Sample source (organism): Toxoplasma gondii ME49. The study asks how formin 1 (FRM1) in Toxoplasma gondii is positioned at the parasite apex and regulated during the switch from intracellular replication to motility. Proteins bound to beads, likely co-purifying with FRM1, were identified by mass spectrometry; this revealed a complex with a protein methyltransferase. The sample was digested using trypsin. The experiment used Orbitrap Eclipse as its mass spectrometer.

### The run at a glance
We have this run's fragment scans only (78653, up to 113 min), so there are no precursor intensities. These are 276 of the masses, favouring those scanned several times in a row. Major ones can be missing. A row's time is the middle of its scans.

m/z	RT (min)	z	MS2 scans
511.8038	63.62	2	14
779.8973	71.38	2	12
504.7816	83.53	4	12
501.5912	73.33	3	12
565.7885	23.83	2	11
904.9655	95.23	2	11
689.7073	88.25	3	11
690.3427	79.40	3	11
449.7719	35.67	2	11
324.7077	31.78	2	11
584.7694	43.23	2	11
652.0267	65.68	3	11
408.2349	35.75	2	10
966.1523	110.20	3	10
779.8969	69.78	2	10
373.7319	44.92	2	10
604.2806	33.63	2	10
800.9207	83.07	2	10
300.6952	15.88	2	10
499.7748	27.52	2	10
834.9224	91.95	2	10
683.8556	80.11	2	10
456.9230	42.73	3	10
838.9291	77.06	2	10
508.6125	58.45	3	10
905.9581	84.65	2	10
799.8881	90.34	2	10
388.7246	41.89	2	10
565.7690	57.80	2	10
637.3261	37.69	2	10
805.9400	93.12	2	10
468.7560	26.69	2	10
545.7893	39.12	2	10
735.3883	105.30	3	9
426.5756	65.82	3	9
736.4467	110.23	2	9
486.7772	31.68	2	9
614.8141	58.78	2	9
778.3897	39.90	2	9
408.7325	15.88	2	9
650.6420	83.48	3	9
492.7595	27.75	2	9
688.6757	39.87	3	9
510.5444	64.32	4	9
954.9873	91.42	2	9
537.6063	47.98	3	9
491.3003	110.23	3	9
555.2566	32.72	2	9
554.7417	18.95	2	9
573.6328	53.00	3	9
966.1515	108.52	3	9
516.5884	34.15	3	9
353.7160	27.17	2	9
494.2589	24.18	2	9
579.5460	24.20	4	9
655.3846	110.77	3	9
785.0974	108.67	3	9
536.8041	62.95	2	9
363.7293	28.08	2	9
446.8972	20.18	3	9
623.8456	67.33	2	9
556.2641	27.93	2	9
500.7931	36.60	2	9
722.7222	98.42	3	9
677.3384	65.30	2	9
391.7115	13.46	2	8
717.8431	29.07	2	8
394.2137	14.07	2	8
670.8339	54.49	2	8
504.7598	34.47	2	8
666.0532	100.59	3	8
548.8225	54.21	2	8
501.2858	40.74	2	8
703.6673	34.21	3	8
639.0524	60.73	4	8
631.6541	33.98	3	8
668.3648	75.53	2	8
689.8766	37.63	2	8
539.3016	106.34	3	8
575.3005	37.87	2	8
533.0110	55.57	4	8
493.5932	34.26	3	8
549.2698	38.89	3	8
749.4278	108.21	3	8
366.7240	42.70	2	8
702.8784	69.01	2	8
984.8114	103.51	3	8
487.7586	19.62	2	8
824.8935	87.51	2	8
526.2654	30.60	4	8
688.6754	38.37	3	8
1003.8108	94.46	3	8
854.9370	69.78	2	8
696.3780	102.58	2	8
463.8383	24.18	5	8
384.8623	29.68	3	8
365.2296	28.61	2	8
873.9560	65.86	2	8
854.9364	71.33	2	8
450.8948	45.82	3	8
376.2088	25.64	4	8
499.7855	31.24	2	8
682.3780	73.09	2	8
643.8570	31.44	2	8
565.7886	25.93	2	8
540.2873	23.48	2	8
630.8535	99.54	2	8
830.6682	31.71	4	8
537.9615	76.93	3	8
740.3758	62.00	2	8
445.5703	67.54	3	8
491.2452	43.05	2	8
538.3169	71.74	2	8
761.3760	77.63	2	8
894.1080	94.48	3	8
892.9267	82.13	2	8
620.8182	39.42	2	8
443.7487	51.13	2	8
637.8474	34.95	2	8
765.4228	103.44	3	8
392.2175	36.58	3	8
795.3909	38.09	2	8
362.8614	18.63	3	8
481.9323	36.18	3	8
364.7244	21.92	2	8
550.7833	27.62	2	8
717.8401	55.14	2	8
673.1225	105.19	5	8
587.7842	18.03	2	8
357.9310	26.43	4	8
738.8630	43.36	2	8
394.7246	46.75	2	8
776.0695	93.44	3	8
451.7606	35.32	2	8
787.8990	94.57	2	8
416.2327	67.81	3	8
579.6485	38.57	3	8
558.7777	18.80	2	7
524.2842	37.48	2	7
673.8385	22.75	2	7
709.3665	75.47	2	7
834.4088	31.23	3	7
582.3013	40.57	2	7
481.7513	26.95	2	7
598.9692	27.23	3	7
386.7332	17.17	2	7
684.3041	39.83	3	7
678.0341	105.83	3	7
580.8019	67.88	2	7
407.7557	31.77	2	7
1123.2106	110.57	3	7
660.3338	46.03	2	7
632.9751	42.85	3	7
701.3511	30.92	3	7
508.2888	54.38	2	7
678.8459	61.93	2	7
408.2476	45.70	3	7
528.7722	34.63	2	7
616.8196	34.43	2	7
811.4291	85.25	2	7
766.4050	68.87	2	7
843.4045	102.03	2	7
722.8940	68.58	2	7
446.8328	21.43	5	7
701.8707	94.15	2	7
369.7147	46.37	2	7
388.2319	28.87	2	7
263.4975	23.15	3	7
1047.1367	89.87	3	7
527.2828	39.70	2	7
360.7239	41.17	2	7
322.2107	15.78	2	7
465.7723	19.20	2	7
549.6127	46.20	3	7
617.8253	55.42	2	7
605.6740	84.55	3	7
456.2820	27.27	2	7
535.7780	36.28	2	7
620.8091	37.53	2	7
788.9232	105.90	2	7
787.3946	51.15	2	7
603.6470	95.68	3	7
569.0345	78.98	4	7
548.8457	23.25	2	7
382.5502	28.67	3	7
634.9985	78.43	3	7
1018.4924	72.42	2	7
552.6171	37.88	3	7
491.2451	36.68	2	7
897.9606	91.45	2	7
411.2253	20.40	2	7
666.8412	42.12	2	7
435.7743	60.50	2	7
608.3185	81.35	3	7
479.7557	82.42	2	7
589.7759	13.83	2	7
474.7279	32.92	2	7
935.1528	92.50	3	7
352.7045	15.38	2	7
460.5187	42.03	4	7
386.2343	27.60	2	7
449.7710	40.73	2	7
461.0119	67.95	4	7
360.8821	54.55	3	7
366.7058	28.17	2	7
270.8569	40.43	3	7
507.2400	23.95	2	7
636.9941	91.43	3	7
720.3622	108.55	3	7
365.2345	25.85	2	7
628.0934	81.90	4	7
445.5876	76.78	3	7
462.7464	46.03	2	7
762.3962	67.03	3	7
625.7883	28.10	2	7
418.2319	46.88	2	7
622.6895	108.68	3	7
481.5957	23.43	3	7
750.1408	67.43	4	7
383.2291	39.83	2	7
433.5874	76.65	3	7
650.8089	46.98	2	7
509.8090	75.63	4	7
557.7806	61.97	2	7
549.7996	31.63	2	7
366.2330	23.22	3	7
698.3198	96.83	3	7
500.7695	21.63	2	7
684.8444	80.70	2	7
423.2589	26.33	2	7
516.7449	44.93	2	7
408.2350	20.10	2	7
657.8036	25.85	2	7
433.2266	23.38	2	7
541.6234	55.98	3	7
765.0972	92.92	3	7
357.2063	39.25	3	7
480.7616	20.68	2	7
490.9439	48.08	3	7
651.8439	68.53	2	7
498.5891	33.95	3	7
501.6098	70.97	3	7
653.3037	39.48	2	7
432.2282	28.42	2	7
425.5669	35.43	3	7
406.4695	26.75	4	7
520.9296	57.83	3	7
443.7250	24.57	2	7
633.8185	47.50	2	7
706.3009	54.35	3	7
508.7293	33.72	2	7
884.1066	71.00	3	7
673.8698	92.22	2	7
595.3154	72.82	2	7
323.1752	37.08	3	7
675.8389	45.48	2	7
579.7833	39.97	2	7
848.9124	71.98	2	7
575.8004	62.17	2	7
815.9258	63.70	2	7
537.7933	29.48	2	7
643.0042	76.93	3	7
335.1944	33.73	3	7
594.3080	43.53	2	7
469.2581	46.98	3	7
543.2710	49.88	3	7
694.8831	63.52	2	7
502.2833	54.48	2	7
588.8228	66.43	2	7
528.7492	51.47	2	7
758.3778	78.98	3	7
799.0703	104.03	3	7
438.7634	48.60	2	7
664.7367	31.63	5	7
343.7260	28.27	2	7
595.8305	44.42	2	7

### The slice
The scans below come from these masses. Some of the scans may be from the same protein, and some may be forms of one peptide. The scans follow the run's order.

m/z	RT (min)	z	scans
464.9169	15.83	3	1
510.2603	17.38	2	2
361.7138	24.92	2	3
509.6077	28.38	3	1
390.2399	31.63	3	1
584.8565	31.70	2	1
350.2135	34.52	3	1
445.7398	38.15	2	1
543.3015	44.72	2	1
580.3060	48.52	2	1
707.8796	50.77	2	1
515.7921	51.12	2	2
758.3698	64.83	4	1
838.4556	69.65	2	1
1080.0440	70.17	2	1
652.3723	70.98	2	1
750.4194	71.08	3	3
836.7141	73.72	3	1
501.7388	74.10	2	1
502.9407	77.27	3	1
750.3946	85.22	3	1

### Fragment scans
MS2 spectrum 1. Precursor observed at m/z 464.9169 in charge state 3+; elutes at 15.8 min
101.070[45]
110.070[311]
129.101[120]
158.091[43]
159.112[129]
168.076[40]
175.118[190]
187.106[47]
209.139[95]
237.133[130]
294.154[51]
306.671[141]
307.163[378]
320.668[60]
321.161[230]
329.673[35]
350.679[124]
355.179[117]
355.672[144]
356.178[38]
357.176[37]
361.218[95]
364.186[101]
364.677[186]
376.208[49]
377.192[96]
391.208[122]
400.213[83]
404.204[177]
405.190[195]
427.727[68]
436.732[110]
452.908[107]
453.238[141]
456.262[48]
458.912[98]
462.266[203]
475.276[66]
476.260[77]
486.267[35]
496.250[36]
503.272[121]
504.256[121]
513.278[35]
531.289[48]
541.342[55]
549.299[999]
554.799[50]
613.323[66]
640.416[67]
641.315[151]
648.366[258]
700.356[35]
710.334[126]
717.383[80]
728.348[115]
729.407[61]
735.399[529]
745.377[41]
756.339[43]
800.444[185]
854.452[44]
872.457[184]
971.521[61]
Fragment assignments: [(175.118, "y1"), (361.218, "y3"), (462.266, "y4"), (549.299, "y5"), (648.366, "y6"), (735.399, "y7"), (872.457, "y8"), (436.732, "y8^2"), (971.521, "y9"), (486.267, "y9^2"), (554.799, "y10^2"), (329.673, "b6^2"), (745.377, "b7"), (531.289, "y5-H2O"), (717.383, "y7-H2O"), (854.452, "y8-H2O"), (427.727, "y8-H2O^2"), (168.076, "b2-H2O"), (404.204, "b4-H2O"), (405.190, "b4-NH3"), (503.272, "b5-H2O"), (504.256, "b5-NH3"), (641.315, "b6-NH3"), (320.668, "b6-H2O^2"), (321.161, "b6-NH3^2"), (728.348, "b7-NH3"), (364.186, "b7-H2O^2"), (364.677, "b7-NH3^2"), (101.070, "a1"), (158.091, "a2"), (458.912, "p-H2O^3"), (159.112, "SV-CO internal"), (187.106, "SV internal"), (209.139, "VH-CO internal"), (237.133, "VH internal"), (294.154, "GVH internal"), (110.070, "Imm-H")]
Proposed sequence: QGVHVHSVSTSVR (high, 99%)
Source protein: NUP210 Ig-like domain-containing protein (TGME49_297745, S8GJZ6)

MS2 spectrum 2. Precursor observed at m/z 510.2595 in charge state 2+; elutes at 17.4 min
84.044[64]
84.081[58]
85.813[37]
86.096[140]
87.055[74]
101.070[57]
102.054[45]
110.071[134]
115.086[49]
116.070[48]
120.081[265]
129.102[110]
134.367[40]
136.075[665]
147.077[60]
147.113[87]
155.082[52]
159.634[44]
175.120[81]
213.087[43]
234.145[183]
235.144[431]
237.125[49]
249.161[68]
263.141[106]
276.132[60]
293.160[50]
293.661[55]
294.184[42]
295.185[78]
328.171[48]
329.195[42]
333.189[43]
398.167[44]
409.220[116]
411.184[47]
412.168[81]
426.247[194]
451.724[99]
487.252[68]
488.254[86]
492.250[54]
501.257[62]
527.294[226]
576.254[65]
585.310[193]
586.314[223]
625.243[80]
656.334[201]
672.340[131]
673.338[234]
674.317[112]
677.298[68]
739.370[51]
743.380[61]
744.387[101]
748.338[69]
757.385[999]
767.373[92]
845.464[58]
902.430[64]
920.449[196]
Fragment assignments: [(175.120, "y1"), (329.195, "y3"), (426.247, "y4"), (527.294, "y5"), (656.334, "y6"), (757.385, "y7"), (920.449, "y8"), (263.141, "b2"), (409.220, "y4-NH3"), (739.370, "y7-H2O"), (451.724, "y8-H2O^2"), (235.144, "a2"), (501.257, "p-H2O^2"), (155.082, "PG internal"), (84.044, "Imm-E-H2O"), (102.054, "Imm-E"), (136.075, "Imm-Y")]
Proposed sequence: VYTETPGPR (high, 99%)
Source protein: NUP210 Ig-like domain-containing protein (TGME49_297745, S8GJZ6)

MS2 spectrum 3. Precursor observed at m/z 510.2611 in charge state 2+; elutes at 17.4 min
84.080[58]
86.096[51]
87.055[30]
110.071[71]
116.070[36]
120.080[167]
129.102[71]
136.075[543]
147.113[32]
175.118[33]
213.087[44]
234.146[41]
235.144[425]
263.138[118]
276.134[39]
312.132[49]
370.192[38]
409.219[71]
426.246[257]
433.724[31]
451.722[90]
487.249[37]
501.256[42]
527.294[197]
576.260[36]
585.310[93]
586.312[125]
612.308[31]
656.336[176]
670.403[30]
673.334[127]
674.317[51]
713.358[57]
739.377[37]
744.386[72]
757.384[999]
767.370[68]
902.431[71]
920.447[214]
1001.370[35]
The same precursor as scan 2 and at about the same time. Recurring here: scan 2's b2, y1, y4, y5, y6, y7 and y8.
Fragment assignments: [(175.118, "y1"), (426.246, "y4"), (527.294, "y5"), (656.336, "y6"), (757.384, "y7"), (920.447, "y8"), (263.138, "b2"), (409.219, "y4-NH3"), (739.377, "y7-H2O"), (370.192, "y7-H2O^2"), (902.431, "y8-H2O"), (451.722, "y8-H2O^2"), (576.260, "b5-H2O"), (235.144, "a2"), (501.256, "p-H2O^2"), (136.075, "Imm-Y")]
Proposed sequence: VYTETPGPR (high, 99%)
Source protein: NUP210 Ig-like domain-containing protein (TGME49_297745, S8GJZ6)

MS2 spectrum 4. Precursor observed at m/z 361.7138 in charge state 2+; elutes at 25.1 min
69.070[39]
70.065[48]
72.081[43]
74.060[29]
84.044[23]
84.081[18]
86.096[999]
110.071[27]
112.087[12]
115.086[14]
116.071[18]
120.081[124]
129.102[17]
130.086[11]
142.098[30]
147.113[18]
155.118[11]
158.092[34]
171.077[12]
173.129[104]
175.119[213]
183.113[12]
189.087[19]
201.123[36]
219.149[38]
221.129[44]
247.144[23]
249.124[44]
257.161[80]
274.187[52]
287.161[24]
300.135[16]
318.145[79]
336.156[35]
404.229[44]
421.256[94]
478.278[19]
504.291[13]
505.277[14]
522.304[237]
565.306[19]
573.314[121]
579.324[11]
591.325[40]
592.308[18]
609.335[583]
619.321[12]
Fragment assignments: nothing assigned
Proposed sequence: none found

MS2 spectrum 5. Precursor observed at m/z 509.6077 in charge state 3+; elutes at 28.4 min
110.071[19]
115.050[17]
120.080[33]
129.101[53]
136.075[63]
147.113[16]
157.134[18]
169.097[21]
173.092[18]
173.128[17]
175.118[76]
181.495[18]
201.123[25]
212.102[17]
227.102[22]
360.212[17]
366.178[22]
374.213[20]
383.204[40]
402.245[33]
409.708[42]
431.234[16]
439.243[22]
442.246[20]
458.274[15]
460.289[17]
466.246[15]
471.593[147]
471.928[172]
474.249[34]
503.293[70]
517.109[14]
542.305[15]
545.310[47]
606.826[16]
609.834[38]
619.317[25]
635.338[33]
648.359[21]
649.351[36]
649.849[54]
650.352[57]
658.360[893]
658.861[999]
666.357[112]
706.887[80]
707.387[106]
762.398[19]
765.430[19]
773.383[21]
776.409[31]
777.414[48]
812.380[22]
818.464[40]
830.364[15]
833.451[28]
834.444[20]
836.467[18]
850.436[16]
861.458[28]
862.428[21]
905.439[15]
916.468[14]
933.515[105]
Fragment assignments: [(175.118, "y1"), (402.245, "y3"), (503.293, "y4"), (666.357, "y5"), (765.430, "y6"), (836.467, "y7"), (933.515, "y8"), (545.310, "y9^2"), (609.834, "y10^2"), (658.360, "y11^2"), (439.243, "y11^3"), (706.887, "y12^2"), (471.593, "y12^3"), (115.050, "b2"), (212.102, "b3"), (762.398, "b8"), (861.458, "b9"), (431.234, "b9^2"), (374.213, "y6-H2O^2"), (818.464, "y7-H2O"), (649.351, "y11-H2O^2"), (649.849, "y11-NH3^2"), (169.097, "PA internal"), (227.102, "PE internal"), (383.204, "PER internal"), (136.075, "Imm-Y"), (471.928, "y12^3 13C"), (650.352, "y11-NH3^2 13C"), (658.861, "y11^2 13C"), (707.387, "y12^2 13C")]
Proposed sequence: GGPPERPAVYTQVR (high, 99%)
Source protein: NUP210 Ig-like domain-containing protein (TGME49_297745, S8GJZ6)

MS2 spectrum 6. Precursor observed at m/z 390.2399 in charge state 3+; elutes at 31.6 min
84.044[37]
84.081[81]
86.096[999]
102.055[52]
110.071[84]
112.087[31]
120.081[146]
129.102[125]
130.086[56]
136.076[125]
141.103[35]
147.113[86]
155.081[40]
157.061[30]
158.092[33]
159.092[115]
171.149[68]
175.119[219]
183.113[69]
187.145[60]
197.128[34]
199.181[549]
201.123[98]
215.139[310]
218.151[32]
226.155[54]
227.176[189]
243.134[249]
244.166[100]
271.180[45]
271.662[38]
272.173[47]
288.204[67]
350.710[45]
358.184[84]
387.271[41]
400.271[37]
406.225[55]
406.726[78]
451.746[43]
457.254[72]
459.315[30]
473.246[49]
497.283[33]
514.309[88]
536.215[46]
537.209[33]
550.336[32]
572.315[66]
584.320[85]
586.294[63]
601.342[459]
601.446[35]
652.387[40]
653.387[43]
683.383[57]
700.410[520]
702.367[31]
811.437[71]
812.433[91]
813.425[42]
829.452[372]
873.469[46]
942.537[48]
Fragment assignments: [(147.113, "y1"), (244.166, "y2"), (400.271, "y3"), (514.309, "y4"), (601.342, "y5"), (700.410, "y6"), (350.710, "y6^2"), (829.452, "y7"), (942.537, "y8"), (227.176, "b2"), (129.102, "y1-H2O"), (130.086, "y1-NH3"), (226.155, "y2-H2O"), (497.283, "y4-NH3"), (584.320, "y5-NH3"), (683.383, "y6-NH3"), (811.437, "y7-H2O"), (812.433, "y7-NH3"), (406.225, "y7-H2O^2"), (199.181, "a2"), (215.139, "LE-CO internal"), (243.134, "LE internal"), (358.184, "SNR internal"), (457.254, "VSNR internal"), (84.044, "Imm-E-H2O"), (84.081, "Imm-K-NH3"), (86.096, "Imm-L/I"), (102.055, "Imm-E"), (112.087, "Imm-R-NH3")]
Proposed sequence: ILLEVSNRPK (high, 99%)
Source protein: NUP210 Ig-like domain-containing protein (TGME49_297745, S8GJZ6)

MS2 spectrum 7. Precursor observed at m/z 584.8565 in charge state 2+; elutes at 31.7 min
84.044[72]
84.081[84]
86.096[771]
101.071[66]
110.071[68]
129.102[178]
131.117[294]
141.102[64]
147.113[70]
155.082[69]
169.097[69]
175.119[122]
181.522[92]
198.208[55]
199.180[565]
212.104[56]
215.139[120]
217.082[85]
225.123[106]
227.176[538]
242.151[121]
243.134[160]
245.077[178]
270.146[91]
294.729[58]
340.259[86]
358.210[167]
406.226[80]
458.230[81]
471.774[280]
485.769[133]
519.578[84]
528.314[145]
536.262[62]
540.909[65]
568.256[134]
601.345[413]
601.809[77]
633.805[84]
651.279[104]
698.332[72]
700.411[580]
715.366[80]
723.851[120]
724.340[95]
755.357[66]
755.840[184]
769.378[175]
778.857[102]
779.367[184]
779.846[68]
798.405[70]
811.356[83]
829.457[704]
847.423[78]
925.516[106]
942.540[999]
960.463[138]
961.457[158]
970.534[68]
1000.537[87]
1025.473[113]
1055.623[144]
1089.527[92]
The same neutral mass as scan 6, at another charge and at about the same time. Recurring here: that scan's b2, y1, y5, y6, y7 and y8.
Fragment assignments: [(147.113, "y1"), (601.345, "y5"), (700.411, "y6"), (829.457, "y7"), (942.540, "y8"), (471.774, "y8^2"), (1055.623, "y9"), (528.314, "y9^2"), (227.176, "b2"), (340.259, "b3"), (129.102, "y1-H2O"), (406.226, "y7-H2O^2"), (925.516, "y8-NH3"), (199.180, "a2"), (215.139, "LE-CO internal"), (225.123, "LE-H2O internal"), (243.134, "LE internal"), (84.044, "Imm-E-H2O"), (84.081, "Imm-K-NH3"), (86.096, "Imm-L/I")]
Proposed sequence: ILLEVSNRPK (high, 99%)
Source protein: NUP210 Ig-like domain-containing protein (TGME49_297745, S8GJZ6)

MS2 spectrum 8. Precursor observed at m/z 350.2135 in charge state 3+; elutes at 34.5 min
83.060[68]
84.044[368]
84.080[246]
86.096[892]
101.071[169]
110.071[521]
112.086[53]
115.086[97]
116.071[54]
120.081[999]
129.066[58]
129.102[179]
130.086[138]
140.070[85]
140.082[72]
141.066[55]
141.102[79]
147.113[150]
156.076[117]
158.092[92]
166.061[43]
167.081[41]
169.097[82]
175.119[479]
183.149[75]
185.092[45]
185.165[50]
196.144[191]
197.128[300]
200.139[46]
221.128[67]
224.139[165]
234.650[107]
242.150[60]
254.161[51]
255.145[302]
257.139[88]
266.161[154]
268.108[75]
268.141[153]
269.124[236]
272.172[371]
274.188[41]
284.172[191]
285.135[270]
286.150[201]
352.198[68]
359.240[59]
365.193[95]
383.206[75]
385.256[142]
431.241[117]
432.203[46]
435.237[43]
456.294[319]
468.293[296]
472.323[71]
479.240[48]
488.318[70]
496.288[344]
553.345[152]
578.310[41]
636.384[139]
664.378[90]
Fragment assignments: [(175.119, "y1"), (272.172, "y2"), (385.256, "y3"), (456.294, "y4"), (553.345, "y5"), (286.150, "b2"), (383.206, "b3"), (496.288, "b4"), (664.378, "b6"), (158.092, "y1-NH3"), (254.161, "y2-H2O"), (255.145, "y2-NH3"), (268.141, "b2-H2O"), (269.124, "b2-NH3"), (365.193, "b3-H2O"), (468.293, "a4"), (636.384, "a6"), (84.044, "Imm-E-H2O"), (86.096, "Imm-L/I"), (112.086, "Imm-R-NH3")]
Proposed sequence: ERPLPALPR (high, 99%)
Source protein: NUP210 Ig-like domain-containing protein (TGME49_297745, S8GJZ6)

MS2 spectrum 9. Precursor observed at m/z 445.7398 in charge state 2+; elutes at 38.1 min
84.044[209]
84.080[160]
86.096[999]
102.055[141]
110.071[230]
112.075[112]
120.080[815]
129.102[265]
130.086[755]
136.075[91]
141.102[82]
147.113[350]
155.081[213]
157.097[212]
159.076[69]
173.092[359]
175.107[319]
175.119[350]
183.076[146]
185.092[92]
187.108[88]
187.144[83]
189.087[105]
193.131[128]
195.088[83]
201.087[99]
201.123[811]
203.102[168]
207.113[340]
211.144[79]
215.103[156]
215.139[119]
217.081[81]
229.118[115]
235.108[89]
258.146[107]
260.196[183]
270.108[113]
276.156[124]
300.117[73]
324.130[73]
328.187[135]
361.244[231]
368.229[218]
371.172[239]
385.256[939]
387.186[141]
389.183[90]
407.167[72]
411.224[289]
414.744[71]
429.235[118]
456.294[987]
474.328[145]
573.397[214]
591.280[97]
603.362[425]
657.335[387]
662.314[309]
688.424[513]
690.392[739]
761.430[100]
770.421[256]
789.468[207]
Fragment assignments: [(175.119, "y1"), (385.256, "y3"), (456.294, "y4"), (603.362, "y5"), (690.392, "y6"), (761.430, "y7"), (201.087, "b2"), (368.229, "y3-NH3"), (183.076, "b2-H2O"), (270.108, "b3-H2O"), (102.055, "a1"), (173.092, "a2"), (84.044, "Imm-E-H2O"), (86.096, "Imm-L/I"), (120.080, "Imm-F")]
Proposed sequence: EASFAPLR (high, 99%)
Source protein: NUP210 Ig-like domain-containing protein (TGME49_297745, S8GJZ6)

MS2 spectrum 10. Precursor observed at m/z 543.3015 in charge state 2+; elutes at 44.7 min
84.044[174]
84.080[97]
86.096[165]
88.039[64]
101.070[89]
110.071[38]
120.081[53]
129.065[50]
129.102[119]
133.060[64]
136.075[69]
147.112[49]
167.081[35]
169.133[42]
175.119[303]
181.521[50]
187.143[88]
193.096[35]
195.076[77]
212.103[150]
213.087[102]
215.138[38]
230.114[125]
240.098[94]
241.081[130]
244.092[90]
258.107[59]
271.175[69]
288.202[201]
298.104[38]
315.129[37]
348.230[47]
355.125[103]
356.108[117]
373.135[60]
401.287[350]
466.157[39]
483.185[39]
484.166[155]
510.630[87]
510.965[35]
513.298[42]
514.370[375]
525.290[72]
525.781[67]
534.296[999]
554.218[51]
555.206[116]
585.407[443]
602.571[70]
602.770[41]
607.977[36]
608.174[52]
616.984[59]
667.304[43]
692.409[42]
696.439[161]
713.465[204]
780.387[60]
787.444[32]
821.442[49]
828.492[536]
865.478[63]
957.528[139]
Fragment assignments: [(175.119, "y1"), (288.202, "y2"), (401.287, "y3"), (514.370, "y4"), (585.407, "y5"), (713.465, "y6"), (828.492, "y7"), (957.528, "y8"), (258.107, "b2"), (373.135, "b3"), (271.175, "y2-NH3"), (696.439, "y6-NH3"), (240.098, "b2-H2O"), (241.081, "b2-NH3"), (355.125, "b3-H2O"), (356.108, "b3-NH3"), (483.185, "b4-H2O"), (484.166, "b4-NH3"), (554.218, "b5-H2O"), (555.206, "b5-NH3"), (667.304, "b6-H2O"), (780.387, "b7-H2O"), (101.070, "a1"), (230.114, "a2"), (534.296, "p-H2O^2"), (244.092, "DQ internal"), (315.129, "DQA internal"), (84.044, "Imm-E-H2O"), (86.096, "Imm-L/I"), (88.039, "Imm-D")]
Proposed sequence: QEDQALLLR (high, 99%)
Source protein: NUP210 Ig-like domain-containing protein (TGME49_297745, S8GJZ6)

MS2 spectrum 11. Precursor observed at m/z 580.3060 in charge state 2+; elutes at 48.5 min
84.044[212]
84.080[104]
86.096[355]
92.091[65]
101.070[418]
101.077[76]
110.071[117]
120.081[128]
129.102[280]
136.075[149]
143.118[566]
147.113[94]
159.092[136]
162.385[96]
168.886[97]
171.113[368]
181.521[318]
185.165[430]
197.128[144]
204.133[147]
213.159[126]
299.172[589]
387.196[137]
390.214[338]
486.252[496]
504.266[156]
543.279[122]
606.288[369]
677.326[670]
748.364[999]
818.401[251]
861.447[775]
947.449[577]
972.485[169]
Fragment assignments: [(147.113, "y1"), (204.133, "y2"), (390.214, "y3"), (606.288, "y5"), (677.326, "y6"), (748.364, "y7"), (861.447, "y8"), (171.113, "b2"), (299.172, "b3"), (129.102, "y1-H2O"), (972.485, "y9-NH3"), (486.252, "y9-H2O^2"), (143.118, "a2"), (84.044, "Imm-E-H2O"), (84.080, "Imm-K-NH3"), (86.096, "Imm-L/I"), (101.070, "Imm-Q"), (159.092, "Imm-W")]
Proposed sequence: AVQLAASEWGK (fairly high, 90%)
Source protein: NUP210 Ig-like domain-containing protein (TGME49_297745, S8GJZ6)

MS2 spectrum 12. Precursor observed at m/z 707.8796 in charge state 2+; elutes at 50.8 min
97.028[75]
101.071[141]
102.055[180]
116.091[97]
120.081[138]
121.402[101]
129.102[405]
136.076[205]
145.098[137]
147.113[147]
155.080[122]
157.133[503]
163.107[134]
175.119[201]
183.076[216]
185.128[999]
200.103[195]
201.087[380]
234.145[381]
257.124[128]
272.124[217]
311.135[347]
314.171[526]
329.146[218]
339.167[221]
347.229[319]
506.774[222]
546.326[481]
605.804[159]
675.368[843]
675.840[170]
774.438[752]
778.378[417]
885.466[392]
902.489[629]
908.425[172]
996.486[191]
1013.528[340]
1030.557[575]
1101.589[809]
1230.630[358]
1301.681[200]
Fragment assignments: [(147.113, "y1"), (234.145, "y2"), (347.229, "y3"), (546.326, "y5"), (675.368, "y6"), (774.438, "y7"), (902.489, "y8"), (1030.557, "y9"), (1101.589, "y10"), (1230.630, "y11"), (1301.681, "y12"), (185.128, "b2"), (314.171, "b3"), (129.102, "y1-H2O"), (885.466, "y8-NH3"), (1013.528, "y9-NH3"), (506.774, "y9-H2O^2"), (157.133, "a2"), (183.076, "AE-H2O internal"), (200.103, "AQ internal"), (201.087, "AE internal"), (257.124, "QQ internal"), (272.124, "AEA internal"), (311.135, "EAQ-H2O internal"), (329.146, "EAQ internal"), (101.071, "Imm-Q"), (102.055, "Imm-E")]
Proposed sequence: LAEAQQVEAQLSK (high, 99%)
Source protein: NUP210 Ig-like domain-containing protein (TGME49_297745, S8GJZ6)

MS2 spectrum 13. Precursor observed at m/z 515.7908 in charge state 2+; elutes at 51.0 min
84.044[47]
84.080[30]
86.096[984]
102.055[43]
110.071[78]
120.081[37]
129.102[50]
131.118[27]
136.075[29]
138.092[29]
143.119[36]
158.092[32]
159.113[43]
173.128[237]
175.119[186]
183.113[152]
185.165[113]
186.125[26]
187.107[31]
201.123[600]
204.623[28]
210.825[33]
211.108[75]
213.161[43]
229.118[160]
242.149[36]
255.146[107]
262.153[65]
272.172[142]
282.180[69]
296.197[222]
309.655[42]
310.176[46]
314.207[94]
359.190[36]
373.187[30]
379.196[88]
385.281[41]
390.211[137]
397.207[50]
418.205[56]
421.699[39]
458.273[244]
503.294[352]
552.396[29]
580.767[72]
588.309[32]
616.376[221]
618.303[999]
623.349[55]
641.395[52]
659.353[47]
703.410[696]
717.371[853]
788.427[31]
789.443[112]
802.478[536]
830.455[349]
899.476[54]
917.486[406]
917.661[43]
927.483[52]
Fragment assignments: [(175.119, "y1"), (272.172, "y2"), (458.273, "y4"), (618.303, "y5"), (309.655, "y5^2"), (717.371, "y6"), (359.190, "y6^2"), (830.455, "y7"), (917.486, "y8"), (201.123, "b2"), (314.207, "b3"), (158.092, "y1-NH3"), (255.146, "y2-NH3"), (899.476, "y8-H2O"), (183.113, "b2-H2O"), (296.197, "b3-H2O"), (173.128, "a2"), (159.113, "SV-CO internal"), (185.165, "IV-CO internal"), (187.107, "SV internal"), (213.161, "IV internal"), (86.096, "Imm-L/I")]
Proposed sequence: LSIVC(cam)SVPR (high, 99%)
Source protein: NUP210 Ig-like domain-containing protein (TGME49_297745, S8GJZ6)
Looks chimeric with: EVVSLLQSR [z=2] - b2 229.118, y2 262.153, y3 390.211, y4 503.294, y5 616.376, y6 703.410, y7 802.478

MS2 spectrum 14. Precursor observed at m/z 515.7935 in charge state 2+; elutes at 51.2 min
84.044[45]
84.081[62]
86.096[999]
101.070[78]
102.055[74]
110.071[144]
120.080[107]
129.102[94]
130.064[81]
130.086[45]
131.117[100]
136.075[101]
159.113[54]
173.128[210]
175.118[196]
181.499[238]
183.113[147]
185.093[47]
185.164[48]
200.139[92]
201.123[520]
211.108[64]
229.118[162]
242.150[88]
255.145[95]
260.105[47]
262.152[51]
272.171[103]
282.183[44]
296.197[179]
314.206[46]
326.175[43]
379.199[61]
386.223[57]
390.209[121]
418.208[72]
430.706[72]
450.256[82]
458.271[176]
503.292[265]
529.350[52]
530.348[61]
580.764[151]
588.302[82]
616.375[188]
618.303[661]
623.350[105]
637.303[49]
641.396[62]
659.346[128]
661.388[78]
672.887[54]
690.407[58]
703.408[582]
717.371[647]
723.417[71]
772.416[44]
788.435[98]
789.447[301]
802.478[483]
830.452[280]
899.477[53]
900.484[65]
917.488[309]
The same precursor as scan 13 and at about the same time. Recurring here: that scan's b3, y1, y2, y4, y5, y6, y7 and y8.
Fragment assignments: [(175.118, "y1"), (272.171, "y2"), (458.271, "y4"), (618.303, "y5"), (717.371, "y6"), (830.452, "y7"), (917.488, "y8"), (201.123, "b2"), (314.206, "b3"), (255.145, "y2-NH3"), (899.477, "y8-H2O"), (183.113, "b2-H2O"), (296.197, "b3-H2O"), (173.128, "a2"), (260.105, "VC(cam) internal"), (86.096, "Imm-L/I")]
Proposed sequence: LSIVC(cam)SVPR (fairly high, 90%)
Source protein: NUP210 Ig-like domain-containing protein (TGME49_297745, S8GJZ6)
Looks chimeric with: EVVSLLQSR [z=2] - b2 229.118, y2 262.152, y3 390.209, y4 503.292, y5 616.375, y6 703.408, y7 802.478

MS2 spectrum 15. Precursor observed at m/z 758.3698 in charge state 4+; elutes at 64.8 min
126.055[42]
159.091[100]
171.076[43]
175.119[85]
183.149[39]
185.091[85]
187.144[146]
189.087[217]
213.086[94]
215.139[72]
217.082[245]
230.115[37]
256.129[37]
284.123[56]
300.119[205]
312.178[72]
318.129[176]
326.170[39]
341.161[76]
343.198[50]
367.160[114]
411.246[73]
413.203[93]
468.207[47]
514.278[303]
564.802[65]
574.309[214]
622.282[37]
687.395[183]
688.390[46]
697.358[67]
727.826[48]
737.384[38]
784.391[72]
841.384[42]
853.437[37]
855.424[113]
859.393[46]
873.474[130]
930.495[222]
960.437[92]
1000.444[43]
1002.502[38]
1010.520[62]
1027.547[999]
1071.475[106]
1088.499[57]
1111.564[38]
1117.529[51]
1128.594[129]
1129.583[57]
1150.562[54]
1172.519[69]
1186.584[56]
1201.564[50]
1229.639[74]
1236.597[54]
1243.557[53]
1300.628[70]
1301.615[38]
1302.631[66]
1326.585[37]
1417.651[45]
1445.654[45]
Fragment assignments: [(175.119, "y1"), (312.178, "y2"), (411.246, "y3"), (574.309, "y4"), (687.395, "y5"), (873.474, "y6"), (930.495, "y7"), (1027.547, "y8"), (514.278, "y8^2"), (1128.594, "y9"), (564.802, "y9^2"), (1229.639, "y10"), (1150.562, "y20^2"), (1236.597, "y22^2"), (1300.628, "y23^2"), (217.082, "b2"), (318.129, "b3"), (1417.651, "b13"), (1010.520, "y8-NH3"), (1111.564, "y9-NH3"), (300.119, "b3-H2O"), (413.203, "b4-H2O"), (1301.615, "b24-H2O^2"), (189.087, "a2"), (185.091, "PD-CO internal"), (187.144, "TL-CO internal"), (213.086, "PD internal"), (215.139, "TL internal"), (230.115, "QT internal"), (256.129, "TPG internal"), (284.123, "PDA internal"), (341.161, "PGW internal"), (343.198, "TLQ internal"), (159.091, "Imm-W")]
Proposed sequence: SETLQTASQGREETPDATTPGWLYVHR (high, 99%)
Source protein: NUP210 Ig-like domain-containing protein (TGME49_297745, S8GJZ6)

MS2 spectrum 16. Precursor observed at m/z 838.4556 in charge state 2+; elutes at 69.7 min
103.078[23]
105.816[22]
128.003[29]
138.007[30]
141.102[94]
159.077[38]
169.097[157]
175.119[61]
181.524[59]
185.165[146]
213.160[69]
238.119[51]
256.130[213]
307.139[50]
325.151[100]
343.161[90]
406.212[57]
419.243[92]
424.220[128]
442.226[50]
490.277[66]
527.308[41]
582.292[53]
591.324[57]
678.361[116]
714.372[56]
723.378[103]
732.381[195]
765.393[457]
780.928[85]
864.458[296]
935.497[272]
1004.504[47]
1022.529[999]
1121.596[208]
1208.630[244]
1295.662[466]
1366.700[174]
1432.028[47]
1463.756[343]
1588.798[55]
Fragment assignments: [(175.119, "y1"), (419.243, "y3"), (490.277, "y4"), (591.324, "y5"), (678.361, "y6"), (765.393, "y7"), (864.458, "y8"), (935.497, "y9"), (1022.529, "y10"), (1121.596, "y11"), (1208.630, "y12"), (1295.662, "y13"), (1366.700, "y14"), (1463.756, "y15"), (732.381, "y15^2"), (213.160, "b2"), (424.220, "y8-NH3^2"), (723.378, "y15-H2O^2"), (185.165, "a2"), (141.102, "PA-CO internal"), (159.077, "AS internal"), (169.097, "PA internal"), (238.119, "PAS-H2O internal"), (256.130, "PAS internal"), (343.161, "PASS internal")]
Proposed sequence: VLPASSVSAVSSTAPFR (high, 99%)
Source protein: NUP210 Ig-like domain-containing protein (TGME49_297745, S8GJZ6)

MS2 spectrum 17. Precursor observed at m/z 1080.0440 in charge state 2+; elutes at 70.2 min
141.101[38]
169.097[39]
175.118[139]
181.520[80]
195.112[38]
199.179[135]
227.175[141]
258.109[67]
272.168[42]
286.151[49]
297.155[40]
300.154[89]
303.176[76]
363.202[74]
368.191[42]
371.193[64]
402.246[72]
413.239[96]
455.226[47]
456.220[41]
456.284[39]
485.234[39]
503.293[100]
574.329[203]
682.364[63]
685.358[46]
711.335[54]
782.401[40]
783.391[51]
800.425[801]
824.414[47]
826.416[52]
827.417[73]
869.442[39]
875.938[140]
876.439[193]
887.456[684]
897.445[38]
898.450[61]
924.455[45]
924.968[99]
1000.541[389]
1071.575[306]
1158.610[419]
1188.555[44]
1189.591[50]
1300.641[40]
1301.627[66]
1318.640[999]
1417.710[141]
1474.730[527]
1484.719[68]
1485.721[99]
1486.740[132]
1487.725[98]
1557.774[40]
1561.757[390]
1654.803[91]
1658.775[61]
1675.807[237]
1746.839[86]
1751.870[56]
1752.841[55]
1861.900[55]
Fragment assignments: [(175.118, "y1"), (303.176, "y2"), (402.246, "y3"), (503.293, "y4"), (574.329, "y5"), (800.425, "y7"), (887.456, "y8"), (1000.541, "y9"), (1071.575, "y10"), (1158.610, "y11"), (1318.640, "y12"), (1417.710, "y13"), (1474.730, "y14"), (1561.757, "y15"), (1675.807, "y16"), (1746.839, "y17"), (227.175, "b2"), (413.239, "b4"), (286.151, "y2-NH3"), (783.391, "y7-NH3"), (869.442, "y8-H2O"), (1658.775, "y16-NH3"), (824.414, "b9-NH3"), (199.179, "a2"), (258.109, "ADA internal"), (300.154, "LAD internal"), (371.193, "LADA internal")]
Proposed sequence: LLADANSGVC(cam)SALSPEATVQR (high, 99%)
Source protein: NUP210 Ig-like domain-containing protein (TGME49_297745, S8GJZ6)

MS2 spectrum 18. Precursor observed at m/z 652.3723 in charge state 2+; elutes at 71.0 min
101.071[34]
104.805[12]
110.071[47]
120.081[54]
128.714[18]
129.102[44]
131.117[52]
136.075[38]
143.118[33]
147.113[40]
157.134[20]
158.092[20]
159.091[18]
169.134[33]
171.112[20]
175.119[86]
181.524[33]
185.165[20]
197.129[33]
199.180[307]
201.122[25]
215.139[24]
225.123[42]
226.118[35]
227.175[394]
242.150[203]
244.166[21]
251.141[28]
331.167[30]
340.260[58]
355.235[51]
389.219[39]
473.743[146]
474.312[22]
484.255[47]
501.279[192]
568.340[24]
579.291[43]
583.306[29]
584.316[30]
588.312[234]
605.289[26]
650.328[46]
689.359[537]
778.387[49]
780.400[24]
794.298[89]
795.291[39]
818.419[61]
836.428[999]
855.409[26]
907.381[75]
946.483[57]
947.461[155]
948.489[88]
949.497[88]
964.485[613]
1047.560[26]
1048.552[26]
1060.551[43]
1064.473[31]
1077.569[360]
Fragment assignments: [(175.119, "y1"), (501.279, "y4"), (588.312, "y5"), (689.359, "y6"), (836.428, "y7"), (964.485, "y8"), (1077.569, "y9"), (227.175, "b2"), (340.260, "b3"), (158.092, "y1-NH3"), (484.255, "y4-NH3"), (818.419, "y7-H2O"), (946.483, "y8-H2O"), (947.461, "y8-NH3"), (473.743, "y8-H2O^2"), (1060.551, "y9-NH3"), (199.180, "a2"), (226.118, "PQ internal"), (242.150, "LQ internal"), (355.235, "LLQ internal"), (389.219, "LQF internal"), (101.071, "Imm-Q"), (120.081, "Imm-F")]
Proposed sequence: LLLQFTSPQTR (high, 99%)
Source protein: NUP210 Ig-like domain-containing protein (TGME49_297745, S8GJZ6)

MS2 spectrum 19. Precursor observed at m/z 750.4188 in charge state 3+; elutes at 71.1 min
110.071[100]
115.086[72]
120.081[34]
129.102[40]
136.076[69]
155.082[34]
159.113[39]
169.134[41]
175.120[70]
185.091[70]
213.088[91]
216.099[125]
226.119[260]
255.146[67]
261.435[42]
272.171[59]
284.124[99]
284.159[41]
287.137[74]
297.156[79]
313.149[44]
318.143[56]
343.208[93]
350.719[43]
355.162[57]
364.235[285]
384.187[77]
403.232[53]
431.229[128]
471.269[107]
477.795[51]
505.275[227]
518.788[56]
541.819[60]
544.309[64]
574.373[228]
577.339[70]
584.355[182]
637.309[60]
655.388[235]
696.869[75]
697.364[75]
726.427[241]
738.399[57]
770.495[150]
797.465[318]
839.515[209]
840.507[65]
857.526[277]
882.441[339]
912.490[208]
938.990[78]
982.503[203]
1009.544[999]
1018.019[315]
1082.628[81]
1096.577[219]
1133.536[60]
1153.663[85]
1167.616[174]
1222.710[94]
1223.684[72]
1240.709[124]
Fragment assignments: [(175.120, "y1"), (272.171, "y2"), (343.208, "y3"), (471.269, "y4"), (584.355, "y5"), (655.388, "y6"), (726.427, "y7"), (797.465, "y8"), (912.490, "y9"), (1009.544, "y10"), (505.275, "y10^2"), (1096.577, "y11"), (1167.616, "y12"), (696.869, "y14^2"), (364.235, "b3"), (574.373, "b5"), (770.495, "b7"), (857.526, "b8"), (477.795, "b9^2"), (1082.628, "b10"), (541.819, "b10^2"), (1153.663, "b11"), (577.339, "b11^2"), (1240.709, "b12"), (255.146, "y2-NH3"), (839.515, "b8-H2O"), (1222.710, "b12-H2O"), (1223.684, "b12-NH3"), (185.091, "SP internal"), (213.088, "PD internal"), (226.119, "PQ internal"), (284.124, "PDA internal"), (284.159, "PVS internal"), (287.137, "QAS internal"), (297.156, "PQA internal"), (313.149, "SPQ internal"), (355.162, "PDAA internal"), (384.187, "SPQA internal"), (110.071, "Imm-H")]
Proposed sequence: LLHPLPVSPQASPDAAALQAPR (high, 99%)
Source protein: NUP210 Ig-like domain-containing protein (TGME49_297745, S8GJZ6)

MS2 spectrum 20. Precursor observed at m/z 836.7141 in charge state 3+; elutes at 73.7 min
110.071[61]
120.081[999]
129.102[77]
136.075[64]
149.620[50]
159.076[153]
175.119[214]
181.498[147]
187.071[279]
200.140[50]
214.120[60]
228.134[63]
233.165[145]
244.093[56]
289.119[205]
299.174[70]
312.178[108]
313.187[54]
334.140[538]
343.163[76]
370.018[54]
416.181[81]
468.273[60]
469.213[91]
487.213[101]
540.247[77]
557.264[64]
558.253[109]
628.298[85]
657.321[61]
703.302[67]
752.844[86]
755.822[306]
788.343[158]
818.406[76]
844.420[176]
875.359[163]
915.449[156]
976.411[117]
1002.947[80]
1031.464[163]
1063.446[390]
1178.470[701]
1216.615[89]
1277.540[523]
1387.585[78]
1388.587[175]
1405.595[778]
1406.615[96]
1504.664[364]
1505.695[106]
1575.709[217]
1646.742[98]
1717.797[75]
Fragment assignments: [(175.119, "y1"), (312.178, "y2"), (468.273, "y4"), (628.298, "y5"), (788.343, "y6"), (875.359, "y7"), (976.411, "y8"), (1063.446, "y9"), (1178.470, "y10"), (1277.540, "y11"), (1405.595, "y12"), (703.302, "y12^2"), (1504.664, "y13"), (752.844, "y13^2"), (1575.709, "y14"), (1646.742, "y15"), (1717.797, "y16"), (1002.947, "y19^2"), (1031.464, "y20^2"), (187.071, "b2"), (334.140, "b3"), (1387.585, "y12-H2O"), (1388.587, "y12-NH3"), (159.076, "a2"), (200.140, "VQ-CO internal"), (214.120, "AAA internal"), (228.134, "VQ internal"), (299.174, "AVQ internal"), (313.187, "AAAV internal"), (343.163, "QVD internal"), (110.071, "Imm-H"), (120.081, "Imm-F")]
Proposed sequence: DAFIGSAEAAAVQVDSTSC(cam)C(cam)GVHR (high, 99%)
Source protein: NUP210 Ig-like domain-containing protein (TGME49_297745, S8GJZ6)

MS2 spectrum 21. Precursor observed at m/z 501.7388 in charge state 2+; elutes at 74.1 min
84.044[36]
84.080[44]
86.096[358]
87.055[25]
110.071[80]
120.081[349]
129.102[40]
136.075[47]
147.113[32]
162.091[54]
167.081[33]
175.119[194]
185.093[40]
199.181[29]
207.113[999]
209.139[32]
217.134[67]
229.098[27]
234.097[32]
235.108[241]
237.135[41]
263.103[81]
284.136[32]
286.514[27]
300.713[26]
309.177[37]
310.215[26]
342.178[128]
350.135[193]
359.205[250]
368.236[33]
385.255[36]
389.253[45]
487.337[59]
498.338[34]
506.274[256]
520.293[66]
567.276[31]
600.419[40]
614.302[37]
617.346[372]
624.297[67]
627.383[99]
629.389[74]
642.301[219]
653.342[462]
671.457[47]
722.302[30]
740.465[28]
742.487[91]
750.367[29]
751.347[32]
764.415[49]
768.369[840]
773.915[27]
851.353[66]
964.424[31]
Fragment assignments: [(175.119, "y1"), (359.205, "y3"), (506.274, "y4"), (653.342, "y5"), (768.369, "y6"), (235.108, "b2"), (350.135, "b3"), (342.178, "y3-NH3"), (751.347, "y6-NH3"), (207.113, "a2"), (167.081, "PS-H2O internal"), (185.093, "PS internal"), (263.103, "FD internal"), (120.081, "Imm-F")]
Proposed sequence: SFDFFPSR (high, 99%)
Source protein: NUP210 Ig-like domain-containing protein (TGME49_297745, S8GJZ6)
Looks chimeric with: HVGGFSGPFPMTLR [z=3] - b2 237.135, y3 389.253, y4 520.293, y5 617.346, b7 642.301, y6 764.415

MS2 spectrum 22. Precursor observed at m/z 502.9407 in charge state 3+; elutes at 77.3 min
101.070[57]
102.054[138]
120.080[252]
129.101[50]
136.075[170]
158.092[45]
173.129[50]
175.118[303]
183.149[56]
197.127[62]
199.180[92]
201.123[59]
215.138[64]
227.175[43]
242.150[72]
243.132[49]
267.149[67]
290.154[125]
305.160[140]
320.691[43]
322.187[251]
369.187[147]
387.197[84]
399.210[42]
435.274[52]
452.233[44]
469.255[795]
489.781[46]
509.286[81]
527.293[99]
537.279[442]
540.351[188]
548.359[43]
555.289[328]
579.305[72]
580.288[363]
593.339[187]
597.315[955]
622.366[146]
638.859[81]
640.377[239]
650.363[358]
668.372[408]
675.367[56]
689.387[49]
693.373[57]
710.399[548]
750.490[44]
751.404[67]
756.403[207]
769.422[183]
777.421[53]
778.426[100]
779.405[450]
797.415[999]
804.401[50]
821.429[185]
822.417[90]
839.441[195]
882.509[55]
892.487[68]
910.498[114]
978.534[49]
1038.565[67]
Fragment assignments: [(175.118, "y1"), (322.187, "y2"), (469.255, "y3"), (597.315, "y4"), (710.399, "y5"), (839.441, "y6"), (638.859, "y10^2"), (689.387, "y11^2"), (387.197, "b3"), (555.289, "b5"), (668.372, "b6"), (797.415, "b7"), (399.210, "b7^2"), (910.498, "b8"), (1038.565, "b9"), (158.092, "y1-NH3"), (305.160, "y2-NH3"), (452.233, "y3-NH3"), (579.305, "y4-H2O"), (580.288, "y4-NH3"), (693.373, "y5-NH3"), (821.429, "y6-H2O"), (822.417, "y6-NH3"), (369.187, "b3-H2O"), (537.279, "b5-H2O"), (650.363, "b6-H2O"), (779.405, "b7-H2O"), (892.487, "b8-H2O"), (102.054, "a1"), (527.293, "a5"), (640.377, "a6"), (769.422, "a7"), (882.509, "a8"), (215.138, "LE-CO internal"), (242.150, "LQ internal"), (243.132, "LE internal"), (101.070, "Imm-Q"), (120.080, "Imm-F")]
Proposed sequence: ETRPALELQFFR (high, 99%)
Source protein: NUP210 Ig-like domain-containing protein (TGME49_297745, S8GJZ6)

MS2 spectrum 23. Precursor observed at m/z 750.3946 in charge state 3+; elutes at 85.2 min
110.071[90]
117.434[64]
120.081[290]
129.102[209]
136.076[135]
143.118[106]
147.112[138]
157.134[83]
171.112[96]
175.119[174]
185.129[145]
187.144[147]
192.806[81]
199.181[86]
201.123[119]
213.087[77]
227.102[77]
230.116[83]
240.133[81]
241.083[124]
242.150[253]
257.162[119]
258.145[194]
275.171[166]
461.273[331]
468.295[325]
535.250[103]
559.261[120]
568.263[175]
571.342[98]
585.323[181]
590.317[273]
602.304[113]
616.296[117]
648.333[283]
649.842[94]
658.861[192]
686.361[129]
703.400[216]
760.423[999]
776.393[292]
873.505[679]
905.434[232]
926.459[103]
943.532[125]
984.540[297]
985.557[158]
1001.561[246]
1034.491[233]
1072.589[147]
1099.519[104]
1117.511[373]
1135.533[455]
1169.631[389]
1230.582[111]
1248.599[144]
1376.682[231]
Fragment assignments: [(147.112, "y1"), (275.171, "y2"), (461.273, "y4"), (590.317, "y5"), (703.400, "y6"), (760.423, "y7"), (873.505, "y8"), (1001.561, "y9"), (535.250, "b5"), (648.333, "b6"), (776.393, "b7"), (905.434, "b8"), (1034.491, "b9"), (1135.533, "b10"), (568.263, "b10^2"), (1248.599, "b11"), (1376.682, "b12"), (129.102, "y1-H2O"), (257.162, "y2-H2O"), (258.145, "y2-NH3"), (686.361, "y6-NH3"), (984.540, "y9-NH3"), (1117.511, "b10-H2O"), (559.261, "b10-H2O^2"), (1230.582, "b11-H2O"), (616.296, "b11-NH3^2"), (143.118, "LG-CO internal"), (171.112, "LG internal"), (242.150, "LQ internal"), (120.081, "Imm-F")]
Proposed sequence: KGDSFLQEETLQLGLESVQK (high, 99%)
Source protein: NUP210 Ig-like domain-containing protein (TGME49_297745, S8GJZ6)

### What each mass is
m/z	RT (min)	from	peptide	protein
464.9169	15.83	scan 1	QGVHVHSVSTSVR	NUP210 Ig-like domain-containing protein (S8GJZ6)
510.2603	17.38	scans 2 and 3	VYTETPGPR	NUP210 Ig-like domain-containing protein (S8GJZ6)
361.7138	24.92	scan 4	unlabelled	-
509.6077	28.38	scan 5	GGPPERPAVYTQVR	NUP210 Ig-like domain-containing protein (S8GJZ6)
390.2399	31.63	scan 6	ILLEVSNRPK	NUP210 Ig-like domain-containing protein (S8GJZ6)
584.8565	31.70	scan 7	ILLEVSNRPK	NUP210 Ig-like domain-containing protein (S8GJZ6)
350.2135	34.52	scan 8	ERPLPALPR	NUP210 Ig-like domain-containing protein (S8GJZ6)
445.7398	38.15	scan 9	EASFAPLR	NUP210 Ig-like domain-containing protein (S8GJZ6)
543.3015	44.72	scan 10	QEDQALLLR	NUP210 Ig-like domain-containing protein (S8GJZ6)
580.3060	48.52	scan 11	AVQLAASEWGK	NUP210 Ig-like domain-containing protein (S8GJZ6)
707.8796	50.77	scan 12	LAEAQQVEAQLSK	NUP210 Ig-like domain-containing protein (S8GJZ6)
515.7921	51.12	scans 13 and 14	LSIVC(cam)SVPR	NUP210 Ig-like domain-containing protein (S8GJZ6)
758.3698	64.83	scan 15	SETLQTASQGREETPDATTPGWLYVHR	NUP210 Ig-like domain-containing protein (S8GJZ6)
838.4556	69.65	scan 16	VLPASSVSAVSSTAPFR	NUP210 Ig-like domain-containing protein (S8GJZ6)
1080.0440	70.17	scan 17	LLADANSGVC(cam)SALSPEATVQR	NUP210 Ig-like domain-containing protein (S8GJZ6)
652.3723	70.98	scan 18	LLLQFTSPQTR	NUP210 Ig-like domain-containing protein (S8GJZ6)
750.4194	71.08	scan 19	LLHPLPVSPQASPDAAALQAPR	NUP210 Ig-like domain-containing protein (S8GJZ6)
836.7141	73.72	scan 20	DAFIGSAEAAAVQVDSTSC(cam)C(cam)GVHR	NUP210 Ig-like domain-containing protein (S8GJZ6)
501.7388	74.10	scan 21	SFDFFPSR	NUP210 Ig-like domain-containing protein (S8GJZ6)
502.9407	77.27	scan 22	ETRPALELQFFR	NUP210 Ig-like domain-containing protein (S8GJZ6)
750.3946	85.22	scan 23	KGDSFLQEETLQLGLESVQK	NUP210 Ig-like domain-containing protein (S8GJZ6)

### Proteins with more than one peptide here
- Scans 1, 2, 3, 5, 6, 7, 8, 9, 10, 11, 12, 13, 14, 15, 16, 17, 18, 19, 20, 21, 22 and 23: 19 peptides of NUP210 Ig-like domain-containing protein (TGME49_297745, S8GJZ6). These scans cover residues 1039-1049, 1154-1175, 1255-1268, 1307-1338, 1465-1488, 1509-1517, 1571-1578, 1589-1599, 1602-1648, 1668-1676, 1773-1784, 1871-1897, 1903-1915, 1932-1939 and 2215-2234 of its 3867 residues.